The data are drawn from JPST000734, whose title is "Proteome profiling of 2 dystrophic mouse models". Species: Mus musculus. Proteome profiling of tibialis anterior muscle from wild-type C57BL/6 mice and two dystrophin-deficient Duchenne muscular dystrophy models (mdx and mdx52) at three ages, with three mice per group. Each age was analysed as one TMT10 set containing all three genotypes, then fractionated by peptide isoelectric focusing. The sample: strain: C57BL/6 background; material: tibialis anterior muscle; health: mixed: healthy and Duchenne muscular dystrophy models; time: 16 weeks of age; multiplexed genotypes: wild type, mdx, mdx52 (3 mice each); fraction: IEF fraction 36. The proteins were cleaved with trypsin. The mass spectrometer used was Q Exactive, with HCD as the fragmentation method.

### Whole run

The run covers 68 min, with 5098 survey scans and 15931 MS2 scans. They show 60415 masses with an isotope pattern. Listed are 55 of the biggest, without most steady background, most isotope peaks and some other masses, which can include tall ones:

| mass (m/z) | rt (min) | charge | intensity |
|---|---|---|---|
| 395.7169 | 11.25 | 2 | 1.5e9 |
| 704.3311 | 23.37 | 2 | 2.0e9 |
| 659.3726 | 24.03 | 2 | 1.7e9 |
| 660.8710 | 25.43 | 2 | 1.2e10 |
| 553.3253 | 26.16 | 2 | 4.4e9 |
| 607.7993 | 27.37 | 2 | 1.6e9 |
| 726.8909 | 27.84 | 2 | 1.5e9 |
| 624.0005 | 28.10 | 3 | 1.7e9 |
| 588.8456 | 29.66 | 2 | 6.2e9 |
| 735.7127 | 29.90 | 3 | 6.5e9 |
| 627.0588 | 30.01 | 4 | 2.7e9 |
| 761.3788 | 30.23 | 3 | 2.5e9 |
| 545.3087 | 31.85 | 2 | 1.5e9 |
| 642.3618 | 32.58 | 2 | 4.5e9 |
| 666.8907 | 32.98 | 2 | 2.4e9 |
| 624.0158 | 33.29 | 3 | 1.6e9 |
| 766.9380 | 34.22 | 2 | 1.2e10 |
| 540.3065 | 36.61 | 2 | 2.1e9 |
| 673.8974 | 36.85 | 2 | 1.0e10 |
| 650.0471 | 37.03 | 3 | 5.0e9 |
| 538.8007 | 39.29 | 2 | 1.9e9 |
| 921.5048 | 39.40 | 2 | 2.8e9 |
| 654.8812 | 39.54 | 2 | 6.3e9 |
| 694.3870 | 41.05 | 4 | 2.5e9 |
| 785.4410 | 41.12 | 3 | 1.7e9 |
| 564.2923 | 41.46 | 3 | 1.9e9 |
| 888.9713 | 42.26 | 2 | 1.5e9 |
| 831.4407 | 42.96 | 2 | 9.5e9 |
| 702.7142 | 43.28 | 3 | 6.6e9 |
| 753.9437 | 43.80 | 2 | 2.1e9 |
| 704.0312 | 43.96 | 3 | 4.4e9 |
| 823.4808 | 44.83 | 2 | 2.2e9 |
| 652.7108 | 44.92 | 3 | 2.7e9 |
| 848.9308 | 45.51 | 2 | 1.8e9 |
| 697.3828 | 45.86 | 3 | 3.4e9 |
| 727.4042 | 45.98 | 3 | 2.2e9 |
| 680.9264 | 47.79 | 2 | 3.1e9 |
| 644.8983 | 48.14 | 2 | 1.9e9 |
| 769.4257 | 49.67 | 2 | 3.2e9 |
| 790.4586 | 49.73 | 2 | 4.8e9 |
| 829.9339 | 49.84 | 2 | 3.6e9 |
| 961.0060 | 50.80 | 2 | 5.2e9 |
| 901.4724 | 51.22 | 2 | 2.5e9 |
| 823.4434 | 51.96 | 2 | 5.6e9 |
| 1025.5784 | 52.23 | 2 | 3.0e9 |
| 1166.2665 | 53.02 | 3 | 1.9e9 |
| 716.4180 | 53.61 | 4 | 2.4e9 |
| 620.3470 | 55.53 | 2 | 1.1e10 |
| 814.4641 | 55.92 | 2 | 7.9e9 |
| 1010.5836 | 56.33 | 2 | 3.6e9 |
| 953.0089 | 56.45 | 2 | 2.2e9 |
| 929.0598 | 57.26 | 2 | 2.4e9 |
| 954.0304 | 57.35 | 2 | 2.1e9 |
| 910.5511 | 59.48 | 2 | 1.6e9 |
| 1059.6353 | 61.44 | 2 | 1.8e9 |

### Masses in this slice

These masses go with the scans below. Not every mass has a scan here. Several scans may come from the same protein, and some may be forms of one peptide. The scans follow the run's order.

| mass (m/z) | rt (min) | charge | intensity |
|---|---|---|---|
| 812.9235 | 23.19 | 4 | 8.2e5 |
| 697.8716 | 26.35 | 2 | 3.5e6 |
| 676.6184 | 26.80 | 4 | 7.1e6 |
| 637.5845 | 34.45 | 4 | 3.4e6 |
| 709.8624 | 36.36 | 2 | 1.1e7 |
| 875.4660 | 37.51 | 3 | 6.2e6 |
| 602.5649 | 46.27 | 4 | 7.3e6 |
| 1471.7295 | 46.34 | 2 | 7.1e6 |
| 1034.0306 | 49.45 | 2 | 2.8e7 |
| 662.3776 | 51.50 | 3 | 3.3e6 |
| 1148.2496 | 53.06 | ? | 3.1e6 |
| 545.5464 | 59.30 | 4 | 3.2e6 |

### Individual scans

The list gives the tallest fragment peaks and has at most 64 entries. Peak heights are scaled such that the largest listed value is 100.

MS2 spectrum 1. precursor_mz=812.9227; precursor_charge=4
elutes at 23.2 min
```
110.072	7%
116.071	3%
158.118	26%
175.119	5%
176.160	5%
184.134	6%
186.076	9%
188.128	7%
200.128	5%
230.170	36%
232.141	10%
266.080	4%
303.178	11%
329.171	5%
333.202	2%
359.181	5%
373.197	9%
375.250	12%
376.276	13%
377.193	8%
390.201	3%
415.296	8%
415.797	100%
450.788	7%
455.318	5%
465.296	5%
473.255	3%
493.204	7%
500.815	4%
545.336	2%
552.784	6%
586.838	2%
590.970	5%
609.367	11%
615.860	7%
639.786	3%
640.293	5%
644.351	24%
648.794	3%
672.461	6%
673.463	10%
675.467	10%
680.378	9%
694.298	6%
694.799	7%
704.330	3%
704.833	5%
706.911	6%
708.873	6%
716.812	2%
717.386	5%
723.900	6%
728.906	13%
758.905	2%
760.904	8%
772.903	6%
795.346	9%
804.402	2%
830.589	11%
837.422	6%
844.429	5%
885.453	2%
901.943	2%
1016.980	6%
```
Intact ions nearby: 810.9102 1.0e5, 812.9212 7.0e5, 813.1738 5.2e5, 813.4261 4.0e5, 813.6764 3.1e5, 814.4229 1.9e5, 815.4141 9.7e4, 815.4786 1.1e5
Leading candidate: [TMT6plex]-QK[TMT6plex]ANEE[Methyl]DEQEEGGDGASGDPK[TMT6plex]K[TMT6plex]
Confidence: 45%
Alternatives: [TMT6plex]-QK[TMT6plex]ANE[Methyl]EDEQEEGGDGASGDPK[TMT6plex]K[TMT6plex] (45%)
The doubt is over which residue is modified.
Protein: 28 kDa heat- and acid-stable phosphoprotein (Pdap1, Q3UHX2)
Labelled peaks (best match): 230.17 (cleaved tag), 376.28 (y1), 415.80 (y3^2+), 450.79 (b4^2+), 545.34 (y6^2+), 586.84 (b6^2+), 609.37 (y8^2+), 644.35 (b7^2+), 708.87 (b8^2+), 723.90 (y11^2+), 772.90 (b9^2+), 830.59 (y3), 837.42 (b10^2+), 844.43 (y13-NH3^2+), 901.94 (b11^2+)

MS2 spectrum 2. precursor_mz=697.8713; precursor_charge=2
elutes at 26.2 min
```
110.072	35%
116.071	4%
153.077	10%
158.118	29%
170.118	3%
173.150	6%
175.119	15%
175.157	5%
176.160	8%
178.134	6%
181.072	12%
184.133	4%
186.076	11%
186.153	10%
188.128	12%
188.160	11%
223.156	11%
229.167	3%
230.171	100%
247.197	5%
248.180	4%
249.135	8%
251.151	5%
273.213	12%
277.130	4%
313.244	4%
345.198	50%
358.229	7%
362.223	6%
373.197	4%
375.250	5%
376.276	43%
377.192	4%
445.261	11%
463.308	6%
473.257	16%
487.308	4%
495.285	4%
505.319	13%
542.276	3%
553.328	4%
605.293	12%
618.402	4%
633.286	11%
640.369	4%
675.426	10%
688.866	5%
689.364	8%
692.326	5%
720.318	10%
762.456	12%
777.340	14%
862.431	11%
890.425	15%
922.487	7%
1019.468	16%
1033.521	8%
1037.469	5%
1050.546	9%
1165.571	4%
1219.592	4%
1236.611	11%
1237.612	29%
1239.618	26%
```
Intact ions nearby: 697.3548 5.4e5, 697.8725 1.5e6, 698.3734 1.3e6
Leading candidate: [TMT6plex]-DQC[Carbamidomethyl]SGLEK[TMT6plex]
Confidence: 99%
Protein: RUN and FYVE domain-containing protein 1 (Rufy1, Q8BIJ7)
Labelled peaks: 230.17 (cleaved tag), 345.20 (b1), 376.28 (y1), 445.26 (a2), 473.26 (b2), 487.31 (y2-H2O), 505.32 (y2), 605.29 (a3), 618.40 (y3), 633.29 (b3), 675.43 (y4), 688.87 (precursor-H2O^2+), 689.36 (precursor-NH3^2+), 692.33 (a4), 720.32 (b4), 762.46 (y5), 777.34 (b5), 862.43 (a6), 890.43 (b6), 922.49 (y6), 1019.47 (b7), 1033.52 (y7-NH3), 1050.55 (y7)

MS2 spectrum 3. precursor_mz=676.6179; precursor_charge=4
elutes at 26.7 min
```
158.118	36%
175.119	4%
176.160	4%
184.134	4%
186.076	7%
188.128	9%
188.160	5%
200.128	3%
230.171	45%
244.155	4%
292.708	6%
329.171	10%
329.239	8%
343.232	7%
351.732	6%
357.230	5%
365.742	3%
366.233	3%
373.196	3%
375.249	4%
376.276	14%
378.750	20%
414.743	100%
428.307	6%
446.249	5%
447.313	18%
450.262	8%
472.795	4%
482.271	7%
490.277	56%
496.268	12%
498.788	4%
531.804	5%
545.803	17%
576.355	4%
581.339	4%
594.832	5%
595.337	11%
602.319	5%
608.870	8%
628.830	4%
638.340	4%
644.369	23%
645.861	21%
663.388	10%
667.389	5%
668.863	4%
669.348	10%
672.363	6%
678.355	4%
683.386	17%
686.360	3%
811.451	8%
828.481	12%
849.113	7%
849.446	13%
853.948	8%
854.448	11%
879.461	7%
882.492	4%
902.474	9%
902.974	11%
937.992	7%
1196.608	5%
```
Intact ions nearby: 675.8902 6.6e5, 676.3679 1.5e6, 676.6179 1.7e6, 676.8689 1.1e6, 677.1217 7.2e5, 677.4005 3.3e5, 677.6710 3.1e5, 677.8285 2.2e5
Leading candidate: [TMT6plex]-VVREDAPPEDK[TMT6plex]ESESEAK[TMT6plex] as its M+1 isotope
Confidence: 99%
Protein: Phosphatidate cytidylyltransferase 2 (Cds2, Q99L43)
Labelled peaks: 230.17 (cleaved tag), 292.71 (b3^2+), 329.24 (b1), 357.23 (b4^2+), 376.28 (y1), 414.74 (b5^2+), 428.31 (b2), 447.31 (y2), 450.26 (b6^2+), 490.28 (b7-NH3^2+), 498.79 (b7^2+), 576.36 (y3), 663.39 (y4), 669.35 (b10^2+), 683.39 (y8^2+), 811.45 (b5-NH3), 828.48 (b5), 853.95 (y11^2+), 854.45 (y11^2+ iso1), 879.46 (y6), 882.49 (b6-NH3), 902.47 (y12^2+), 902.97 (y12^2+ iso1), 937.99 (y13^2+)

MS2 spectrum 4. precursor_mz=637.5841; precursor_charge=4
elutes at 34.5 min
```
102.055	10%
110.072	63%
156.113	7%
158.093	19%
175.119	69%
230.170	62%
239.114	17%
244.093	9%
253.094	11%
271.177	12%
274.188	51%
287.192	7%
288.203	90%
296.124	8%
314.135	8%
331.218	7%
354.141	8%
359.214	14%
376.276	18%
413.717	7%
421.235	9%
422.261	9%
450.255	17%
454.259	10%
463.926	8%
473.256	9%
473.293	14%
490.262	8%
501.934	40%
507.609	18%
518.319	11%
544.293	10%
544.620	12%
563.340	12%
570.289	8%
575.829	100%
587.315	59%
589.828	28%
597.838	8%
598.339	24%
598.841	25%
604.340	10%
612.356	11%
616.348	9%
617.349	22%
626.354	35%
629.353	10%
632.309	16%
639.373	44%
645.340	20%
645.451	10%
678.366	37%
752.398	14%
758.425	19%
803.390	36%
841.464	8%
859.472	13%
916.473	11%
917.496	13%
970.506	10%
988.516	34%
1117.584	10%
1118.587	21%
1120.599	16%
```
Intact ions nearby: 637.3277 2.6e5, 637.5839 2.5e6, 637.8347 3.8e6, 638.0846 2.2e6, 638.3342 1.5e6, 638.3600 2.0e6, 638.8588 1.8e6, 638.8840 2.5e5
Leading candidate: [TMT6plex]-GYLN[Deamidated]K[TMT6plex]DTHDQLSEPSEVR
Confidence: 99%
Protein: Plectin (Plec, Q9QXS1)
Labelled peaks: 102.06 (E immonium), 110.07 (H immonium), 158.09 (y1-NH3), 175.12 (y1), 230.17 (cleaved tag), 239.11 (int. TH), 244.09 (int. DQ), 253.09 (int. HD), 274.19 (y2), 287.19 (b1), 296.12 (int. SEP-H2O), 314.14 (int. SEP), 354.14 (int. DTH), 422.26 (a2), 450.26 (b2), 473.29 (int. N[Deamidated]K[TMT6plex]), 490.26 (y4), 501.93 (b9^3+), 518.32 (b5^2+), 544.62 (b10^3+), 563.34 (b3), 570.29 (y5-NH3), 575.83 (b6^2+), 587.32 (y5), 617.35 (b7-H2O^2+), 626.35 (b7^2+), 678.37 (b4), 752.40 (b9^2+), 803.39 (y7), 916.47 (y8)

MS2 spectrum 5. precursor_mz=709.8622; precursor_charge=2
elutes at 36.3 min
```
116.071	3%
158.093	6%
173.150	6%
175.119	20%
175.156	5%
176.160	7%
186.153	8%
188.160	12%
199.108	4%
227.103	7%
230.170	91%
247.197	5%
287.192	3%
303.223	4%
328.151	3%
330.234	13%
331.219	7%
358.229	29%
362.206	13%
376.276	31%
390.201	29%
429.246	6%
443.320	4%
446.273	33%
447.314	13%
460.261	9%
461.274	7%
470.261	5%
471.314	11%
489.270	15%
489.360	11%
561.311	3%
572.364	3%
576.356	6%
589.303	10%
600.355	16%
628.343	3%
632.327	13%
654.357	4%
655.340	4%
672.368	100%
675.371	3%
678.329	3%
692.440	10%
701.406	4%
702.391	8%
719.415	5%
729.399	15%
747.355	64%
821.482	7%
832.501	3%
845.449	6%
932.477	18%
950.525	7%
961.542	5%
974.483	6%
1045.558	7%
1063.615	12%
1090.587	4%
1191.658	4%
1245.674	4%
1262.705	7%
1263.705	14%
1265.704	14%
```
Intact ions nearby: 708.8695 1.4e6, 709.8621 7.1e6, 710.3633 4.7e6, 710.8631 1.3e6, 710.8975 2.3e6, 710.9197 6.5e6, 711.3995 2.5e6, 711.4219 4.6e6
Leading candidate: [TMT6plex]-C[Carbamidomethyl]VE[Methyl]DPETGLR
Confidence: 90%
Protein: Plectin (Plec, Q9QXS1)
Labelled peaks: 158.09 (y1-NH3), 175.12 (y1), 230.17 (cleaved tag), 328.15 (int. PET), 362.21 (a1), 390.20 (b1), 429.25 (y4-NH3), 446.27 (y4), 461.27 (a2), 489.27 (b2), 632.33 (b3), 654.36 (y6-H2O), 655.34 (y6-NH3), 672.37 (y6), 747.36 (b4)

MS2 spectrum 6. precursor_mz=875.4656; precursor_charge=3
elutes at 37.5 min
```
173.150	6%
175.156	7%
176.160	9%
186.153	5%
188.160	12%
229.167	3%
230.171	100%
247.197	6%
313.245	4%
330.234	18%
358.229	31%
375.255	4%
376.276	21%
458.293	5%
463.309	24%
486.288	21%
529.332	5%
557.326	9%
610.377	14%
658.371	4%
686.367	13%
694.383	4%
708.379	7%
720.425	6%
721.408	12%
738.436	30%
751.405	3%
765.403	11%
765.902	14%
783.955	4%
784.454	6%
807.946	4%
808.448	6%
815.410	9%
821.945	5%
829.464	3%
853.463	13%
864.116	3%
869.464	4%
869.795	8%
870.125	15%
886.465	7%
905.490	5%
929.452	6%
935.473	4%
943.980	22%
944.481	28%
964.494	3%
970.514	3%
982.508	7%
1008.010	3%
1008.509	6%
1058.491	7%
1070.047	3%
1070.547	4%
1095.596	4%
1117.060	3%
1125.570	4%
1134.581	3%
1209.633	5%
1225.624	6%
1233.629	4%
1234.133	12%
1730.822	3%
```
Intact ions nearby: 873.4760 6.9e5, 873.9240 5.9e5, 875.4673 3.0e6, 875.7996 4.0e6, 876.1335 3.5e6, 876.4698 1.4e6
Leading candidate: [TMT6plex]-QQAEENEK[TMT6plex]NLEDQFSK[TMT6plex]
Confidence: 99%
Protein: Raftlin (Rftn1, Q6A0D4)
Labelled peaks: 230.17 (cleaved tag), 330.23 (a1), 358.23 (b1), 376.28 (y1), 458.29 (a2), 463.31 (y2), 486.29 (b2), 529.33 (a3), 557.33 (b3), 610.38 (y3), 658.37 (a4), 686.37 (b4), 708.38 (b8^2+), 720.43 (y4-H2O), 721.41 (y4-NH3), 738.44 (y4), 765.40 (b9^2+), 765.90 (b9^2+ iso1), 783.96 (y9^2+), 784.45 (y9^2+ iso1), 815.41 (b5), 821.95 (b10^2+), 853.46 (y5), 869.46 (precursor-H2O^3+), 869.80 (precursor-NH3^3+), 870.13 (precursor-NH3^3+ iso1), 886.47 (b11^2+), 905.49 (y11^2+), 929.45 (b6), 935.47 (b12-NH3^2+), 943.98 (b12^2+), 944.48 (b12^2+ iso1), 964.49 (y6-H2O), 982.51 (y6), 1008.01 (b13^2+), 1008.51 (b13^2+ iso1), 1058.49 (b7), 1070.05 (y14^2+), 1070.55 (y14^2+ iso1), 1095.60 (y7), 1125.57 (y15-NH3^2+), 1209.63 (y8)

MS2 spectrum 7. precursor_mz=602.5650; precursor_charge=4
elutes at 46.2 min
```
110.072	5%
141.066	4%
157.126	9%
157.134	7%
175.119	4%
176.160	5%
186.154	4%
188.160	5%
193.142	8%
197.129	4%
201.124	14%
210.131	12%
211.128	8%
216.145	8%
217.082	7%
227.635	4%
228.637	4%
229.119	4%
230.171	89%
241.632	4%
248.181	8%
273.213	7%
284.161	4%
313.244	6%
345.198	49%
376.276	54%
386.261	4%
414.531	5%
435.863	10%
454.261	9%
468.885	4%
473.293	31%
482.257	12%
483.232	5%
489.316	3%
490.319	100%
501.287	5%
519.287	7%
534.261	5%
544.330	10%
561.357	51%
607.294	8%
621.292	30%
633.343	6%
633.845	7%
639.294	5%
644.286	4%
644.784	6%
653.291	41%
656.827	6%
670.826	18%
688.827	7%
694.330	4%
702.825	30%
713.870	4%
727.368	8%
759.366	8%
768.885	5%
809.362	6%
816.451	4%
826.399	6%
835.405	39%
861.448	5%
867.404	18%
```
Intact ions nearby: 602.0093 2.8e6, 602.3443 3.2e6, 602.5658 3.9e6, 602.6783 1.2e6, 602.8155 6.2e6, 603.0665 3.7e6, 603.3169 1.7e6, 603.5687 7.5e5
Leading candidate: [TMT6plex]-DHM[Oxidation]EDRFEVLTDLANK[TMT6plex]
Confidence: 99%
Protein: Protein phosphatase 1L (Ppm1l, Q8BHN0)
Labelled peaks: 110.07 (H immonium), 201.12 (int. EV-CO), 217.08 (int. TD), 229.12 (int. EV), 230.17 (cleaved tag), 241.63 (b2^2+), 345.20 (b1), 376.28 (y1), 435.86 (b8^3+), 454.26 (a2), 468.89 (b9^3+), 473.29 (y2-NH3), 482.26 (b2), 490.32 (y2), 544.33 (y3-NH3), 561.36 (y3), 644.29 (b8-H2O^2+), 644.78 (b8-NH3^2+), 653.29 (b8^2+), 702.83 (b9^2+), 759.37 (b10^2+), 809.36 (b5-CH4SO), 816.45 (y12-H2O^2+), 867.40 (b12^2+)

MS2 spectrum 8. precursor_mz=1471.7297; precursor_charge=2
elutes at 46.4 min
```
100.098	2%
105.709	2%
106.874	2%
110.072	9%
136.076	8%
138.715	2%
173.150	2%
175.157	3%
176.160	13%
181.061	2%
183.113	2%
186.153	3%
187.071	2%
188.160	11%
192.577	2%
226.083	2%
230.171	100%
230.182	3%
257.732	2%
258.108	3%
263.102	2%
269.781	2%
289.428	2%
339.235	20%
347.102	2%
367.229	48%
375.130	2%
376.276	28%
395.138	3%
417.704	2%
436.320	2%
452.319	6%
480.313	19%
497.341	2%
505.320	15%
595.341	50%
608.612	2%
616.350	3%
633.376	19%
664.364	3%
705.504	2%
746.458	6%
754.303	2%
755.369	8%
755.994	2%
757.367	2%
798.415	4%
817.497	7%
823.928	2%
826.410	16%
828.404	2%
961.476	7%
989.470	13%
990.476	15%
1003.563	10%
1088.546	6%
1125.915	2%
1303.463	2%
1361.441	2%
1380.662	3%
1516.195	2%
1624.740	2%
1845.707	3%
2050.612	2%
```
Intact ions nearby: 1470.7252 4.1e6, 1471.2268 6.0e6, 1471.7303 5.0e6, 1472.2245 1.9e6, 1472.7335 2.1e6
Leading candidate: [TMT6plex]-HIDC[Carbamidomethyl]AYVYQNESEVGEAIQEK[TMT6plex] as its M+2 isotope
Confidence: 95%
Protein: aldose reductase (Akr1b10, Q8BIV6)
Labelled peaks: 110.07 (H immonium), 136.08 (Y immonium), 187.07 (int. GE), 230.17 (cleaved tag), 258.11 (int. QE), 339.24 (a1), 347.10 (int. DC[Carbamidomethyl]A), 367.23 (b1), 376.28 (y1), 395.14 (int. C[Carbamidomethyl]AY), 452.32 (a2), 480.31 (b2), 505.32 (y2), 595.34 (b3), 616.35 (y3-NH3), 633.38 (y3), 746.46 (y4), 755.37 (b4), 798.42 (a5), 817.50 (y5), 826.41 (b5), 961.48 (a6), 989.47 (b6), 990.48 (b6 iso1), 1003.56 (y7), 1088.55 (b7)

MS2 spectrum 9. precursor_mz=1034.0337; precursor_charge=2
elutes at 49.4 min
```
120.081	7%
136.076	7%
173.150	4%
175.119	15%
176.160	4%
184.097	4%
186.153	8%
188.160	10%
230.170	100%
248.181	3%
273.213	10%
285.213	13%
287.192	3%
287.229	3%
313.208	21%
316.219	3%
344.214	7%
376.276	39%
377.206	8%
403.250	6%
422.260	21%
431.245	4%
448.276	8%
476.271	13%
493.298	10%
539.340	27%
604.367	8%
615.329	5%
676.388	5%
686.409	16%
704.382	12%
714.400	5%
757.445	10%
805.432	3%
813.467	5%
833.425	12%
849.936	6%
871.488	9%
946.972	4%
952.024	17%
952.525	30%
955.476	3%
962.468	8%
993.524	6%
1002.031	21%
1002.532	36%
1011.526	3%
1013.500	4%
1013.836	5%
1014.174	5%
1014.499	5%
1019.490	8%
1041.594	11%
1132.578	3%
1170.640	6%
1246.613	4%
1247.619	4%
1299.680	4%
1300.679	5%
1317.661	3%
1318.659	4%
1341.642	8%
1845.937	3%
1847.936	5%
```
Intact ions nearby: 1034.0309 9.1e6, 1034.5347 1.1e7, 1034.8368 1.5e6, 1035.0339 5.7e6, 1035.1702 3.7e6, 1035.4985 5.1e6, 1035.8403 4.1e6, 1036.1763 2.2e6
Leading candidate: [TMT6plex]-M[Oxidation]YK[Succinyl]EEGLNAFYK[TMT6plex]
Confidence: 70%
Protein: Solute carrier family 25 member 3 (Slc25a3, Q8VEM8), if the peptide is right
Labelled peaks: 120.08 (F immonium), 136.08 (Y immonium), 230.17 (cleaved tag), 376.28 (y1), 377.21 (b1), 476.27 (b2-CH4SO), 539.34 (y2), 686.41 (y3), 704.38 (b3-CH4SO), 757.45 (y4), 833.43 (b4-CH4SO), 871.49 (y5), 962.47 (b5-CH4SO), 1002.03 (precursor-CH4SO^2+), 1002.53 (precursor-CH4SO^2+ iso1), 1019.49 (b6-CH4SO), 1041.59 (y7), 1132.58 (b7-CH4SO), 1170.64 (y8), 1246.61 (b8-CH4SO), 1247.62 (b8-CH4SO iso1), 1299.68 (y9), 1300.68 (y9 iso1), 1317.66 (b9-CH4SO), 1318.66 (b9-CH4SO iso1)

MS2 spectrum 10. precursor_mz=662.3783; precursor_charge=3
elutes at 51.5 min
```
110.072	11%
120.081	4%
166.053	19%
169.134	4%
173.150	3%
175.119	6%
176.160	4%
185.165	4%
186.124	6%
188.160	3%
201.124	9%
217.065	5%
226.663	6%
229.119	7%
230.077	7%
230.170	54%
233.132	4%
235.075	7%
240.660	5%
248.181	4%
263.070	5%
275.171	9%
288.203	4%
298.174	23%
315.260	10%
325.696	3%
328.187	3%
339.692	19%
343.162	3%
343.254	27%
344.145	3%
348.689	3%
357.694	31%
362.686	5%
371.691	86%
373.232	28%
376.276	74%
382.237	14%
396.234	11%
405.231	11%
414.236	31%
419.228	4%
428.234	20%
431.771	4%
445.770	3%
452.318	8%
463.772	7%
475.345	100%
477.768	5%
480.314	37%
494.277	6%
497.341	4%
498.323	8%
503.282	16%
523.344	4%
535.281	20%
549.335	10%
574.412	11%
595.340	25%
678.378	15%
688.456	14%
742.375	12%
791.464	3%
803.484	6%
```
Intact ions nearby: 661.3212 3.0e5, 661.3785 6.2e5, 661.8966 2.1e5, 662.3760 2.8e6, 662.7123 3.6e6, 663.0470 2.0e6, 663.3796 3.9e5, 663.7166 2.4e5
Leading candidate: [TMT6plex]-LHN[Deamidated]M[Oxidation]IVDLDNVVK[TMT6plex]
Confidence: 99%
Protein: MICOS complex subunit Mic60 (Immt, Q8CAQ8)
Labelled peaks: 110.07 (H immonium), 201.12 (int. DL-CO), 229.12 (int. DL), 230.08 (int. DN), 230.17 (cleaved tag), 235.08 (int. N[Deamidated]M[Oxidation]-CO), 240.66 (b2^2+), 263.07 (int. N[Deamidated]M[Oxidation]), 298.17 (b3^2+), 315.26 (a1), 328.19 (int. IVD), 343.16 (int. LDN), 343.25 (b1), 344.15 (int. DLD), 362.69 (b4-H2O^2+), 371.69 (b4^2+), 376.28 (y1), 419.23 (b5-H2O^2+), 428.23 (b5^2+), 452.32 (a2), 475.35 (y2), 477.77 (b6^2+), 480.31 (b2), 535.28 (b7^2+), 574.41 (y3), 595.34 (b3), 678.38 (b4-CH4SO), 688.46 (y4), 742.38 (b4), 791.46 (b5-CH4SO), 803.48 (y5)

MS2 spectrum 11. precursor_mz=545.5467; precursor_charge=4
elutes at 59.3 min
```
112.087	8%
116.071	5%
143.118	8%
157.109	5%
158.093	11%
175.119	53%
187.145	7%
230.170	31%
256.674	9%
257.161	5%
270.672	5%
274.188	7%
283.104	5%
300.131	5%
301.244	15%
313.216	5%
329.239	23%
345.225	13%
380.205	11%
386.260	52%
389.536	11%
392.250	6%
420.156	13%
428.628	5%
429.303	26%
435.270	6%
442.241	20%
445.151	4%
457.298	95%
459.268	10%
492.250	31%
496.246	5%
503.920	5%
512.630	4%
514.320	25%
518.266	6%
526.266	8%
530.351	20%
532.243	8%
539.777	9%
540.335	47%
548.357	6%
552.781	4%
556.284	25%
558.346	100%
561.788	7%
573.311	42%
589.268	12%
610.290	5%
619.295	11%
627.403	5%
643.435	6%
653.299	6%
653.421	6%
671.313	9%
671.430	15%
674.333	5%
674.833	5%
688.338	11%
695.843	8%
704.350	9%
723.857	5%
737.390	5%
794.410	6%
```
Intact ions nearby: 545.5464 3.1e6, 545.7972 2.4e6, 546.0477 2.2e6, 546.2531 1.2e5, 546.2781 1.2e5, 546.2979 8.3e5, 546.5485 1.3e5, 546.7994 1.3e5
Leading candidate: [TMT6plex]-VGATLTGIGELVLDNNAVR + a calcium ion in place of two protons (+37.947 Da) (site open)
Confidence: 90%
Protein: Mitochondrial ubiquitin ligase activator of NFKB 1 (Mul1, Q8VCM5)
Labelled peaks: 112.09 (R-NH3 immonium), 157.11 (y1-H2O), 158.09 (y1-NH3), 175.12 (y1), 230.17 (cleaved tag), 257.16 (y2-NH3), 274.19 (y2), 300.13 (int. NNA), 301.24 (a1), 329.24 (b1), 345.23 (y3), 386.26 (b2), 429.30 (a3), 442.24 (y4-NH3), 457.30 (b3), 459.27 (y4), 526.27 (y9^2+), 530.35 (a4), 540.34 (b4-H2O), 556.28 (y5-NH3), 558.35 (b4), 573.31 (y5), 610.29 (y11-H2O^2+), 619.30 (y11^2+), 643.44 (a5), 653.42 (b5-H2O), 671.43 (b5), 695.84 (y13-NH3^2+), 704.35 (y13^2+)

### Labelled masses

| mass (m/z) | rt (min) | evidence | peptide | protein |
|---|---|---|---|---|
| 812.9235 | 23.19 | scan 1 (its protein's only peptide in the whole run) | [TMT6plex]-QK[TMT6plex]ANEE[Methyl]DEQEEGGDGASGDPK[TMT6plex]K[TMT6plex] (site uncertain) | Pdap1 (rests on one peptide) |
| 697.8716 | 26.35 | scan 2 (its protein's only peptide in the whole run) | [TMT6plex]-DQC[Carbamidomethyl]SGLEK[TMT6plex] | Rufy1 (rests on one peptide) |
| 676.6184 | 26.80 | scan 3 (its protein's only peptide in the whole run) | [TMT6plex]-VVREDAPPEDK[TMT6plex]ESESEAK[TMT6plex] as its M+1 isotope | Cds2 (rests on one peptide) |
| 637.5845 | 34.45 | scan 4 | [TMT6plex]-GYLN[Deamidated]K[TMT6plex]DTHDQLSEPSEVR | Plec |
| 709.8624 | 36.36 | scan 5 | [TMT6plex]-C[Carbamidomethyl]VE[Methyl]DPETGLR | Plec |
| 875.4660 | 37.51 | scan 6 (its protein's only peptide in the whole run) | [TMT6plex]-QQAEENEK[TMT6plex]NLEDQFSK[TMT6plex] | Rftn1 (rests on one peptide) |
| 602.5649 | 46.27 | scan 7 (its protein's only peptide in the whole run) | [TMT6plex]-DHM[Oxidation]EDRFEVLTDLANK[TMT6plex] | Ppm1l (rests on one peptide) |
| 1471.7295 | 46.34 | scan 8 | [TMT6plex]-HIDC[Carbamidomethyl]AYVYQNESEVGEAIQEK[TMT6plex] as its M+2 isotope | Akr1b10 |
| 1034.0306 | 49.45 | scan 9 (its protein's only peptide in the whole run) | [TMT6plex]-M[Oxidation]YK[Succinyl]EEGLNAFYK[TMT6plex] (uncertain) | Slc25a3, if the peptide is right (rests on one peptide) |
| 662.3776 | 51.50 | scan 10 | [TMT6plex]-LHN[Deamidated]M[Oxidation]IVDLDNVVK[TMT6plex] | Immt |
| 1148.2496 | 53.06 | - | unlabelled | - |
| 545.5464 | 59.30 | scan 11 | [TMT6plex]-VGATLTGIGELVLDNNAVR and a calcium ion in place of two protons (+37.947 Da), position not fixed by the fragments | Mul1 |

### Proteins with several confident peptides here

- Scans 4 and 5: 2 peptides of Plectin (Plec, Q9QXS1). These scans cover residues 3015-3024 and 3971-3988 of its 4691 residues.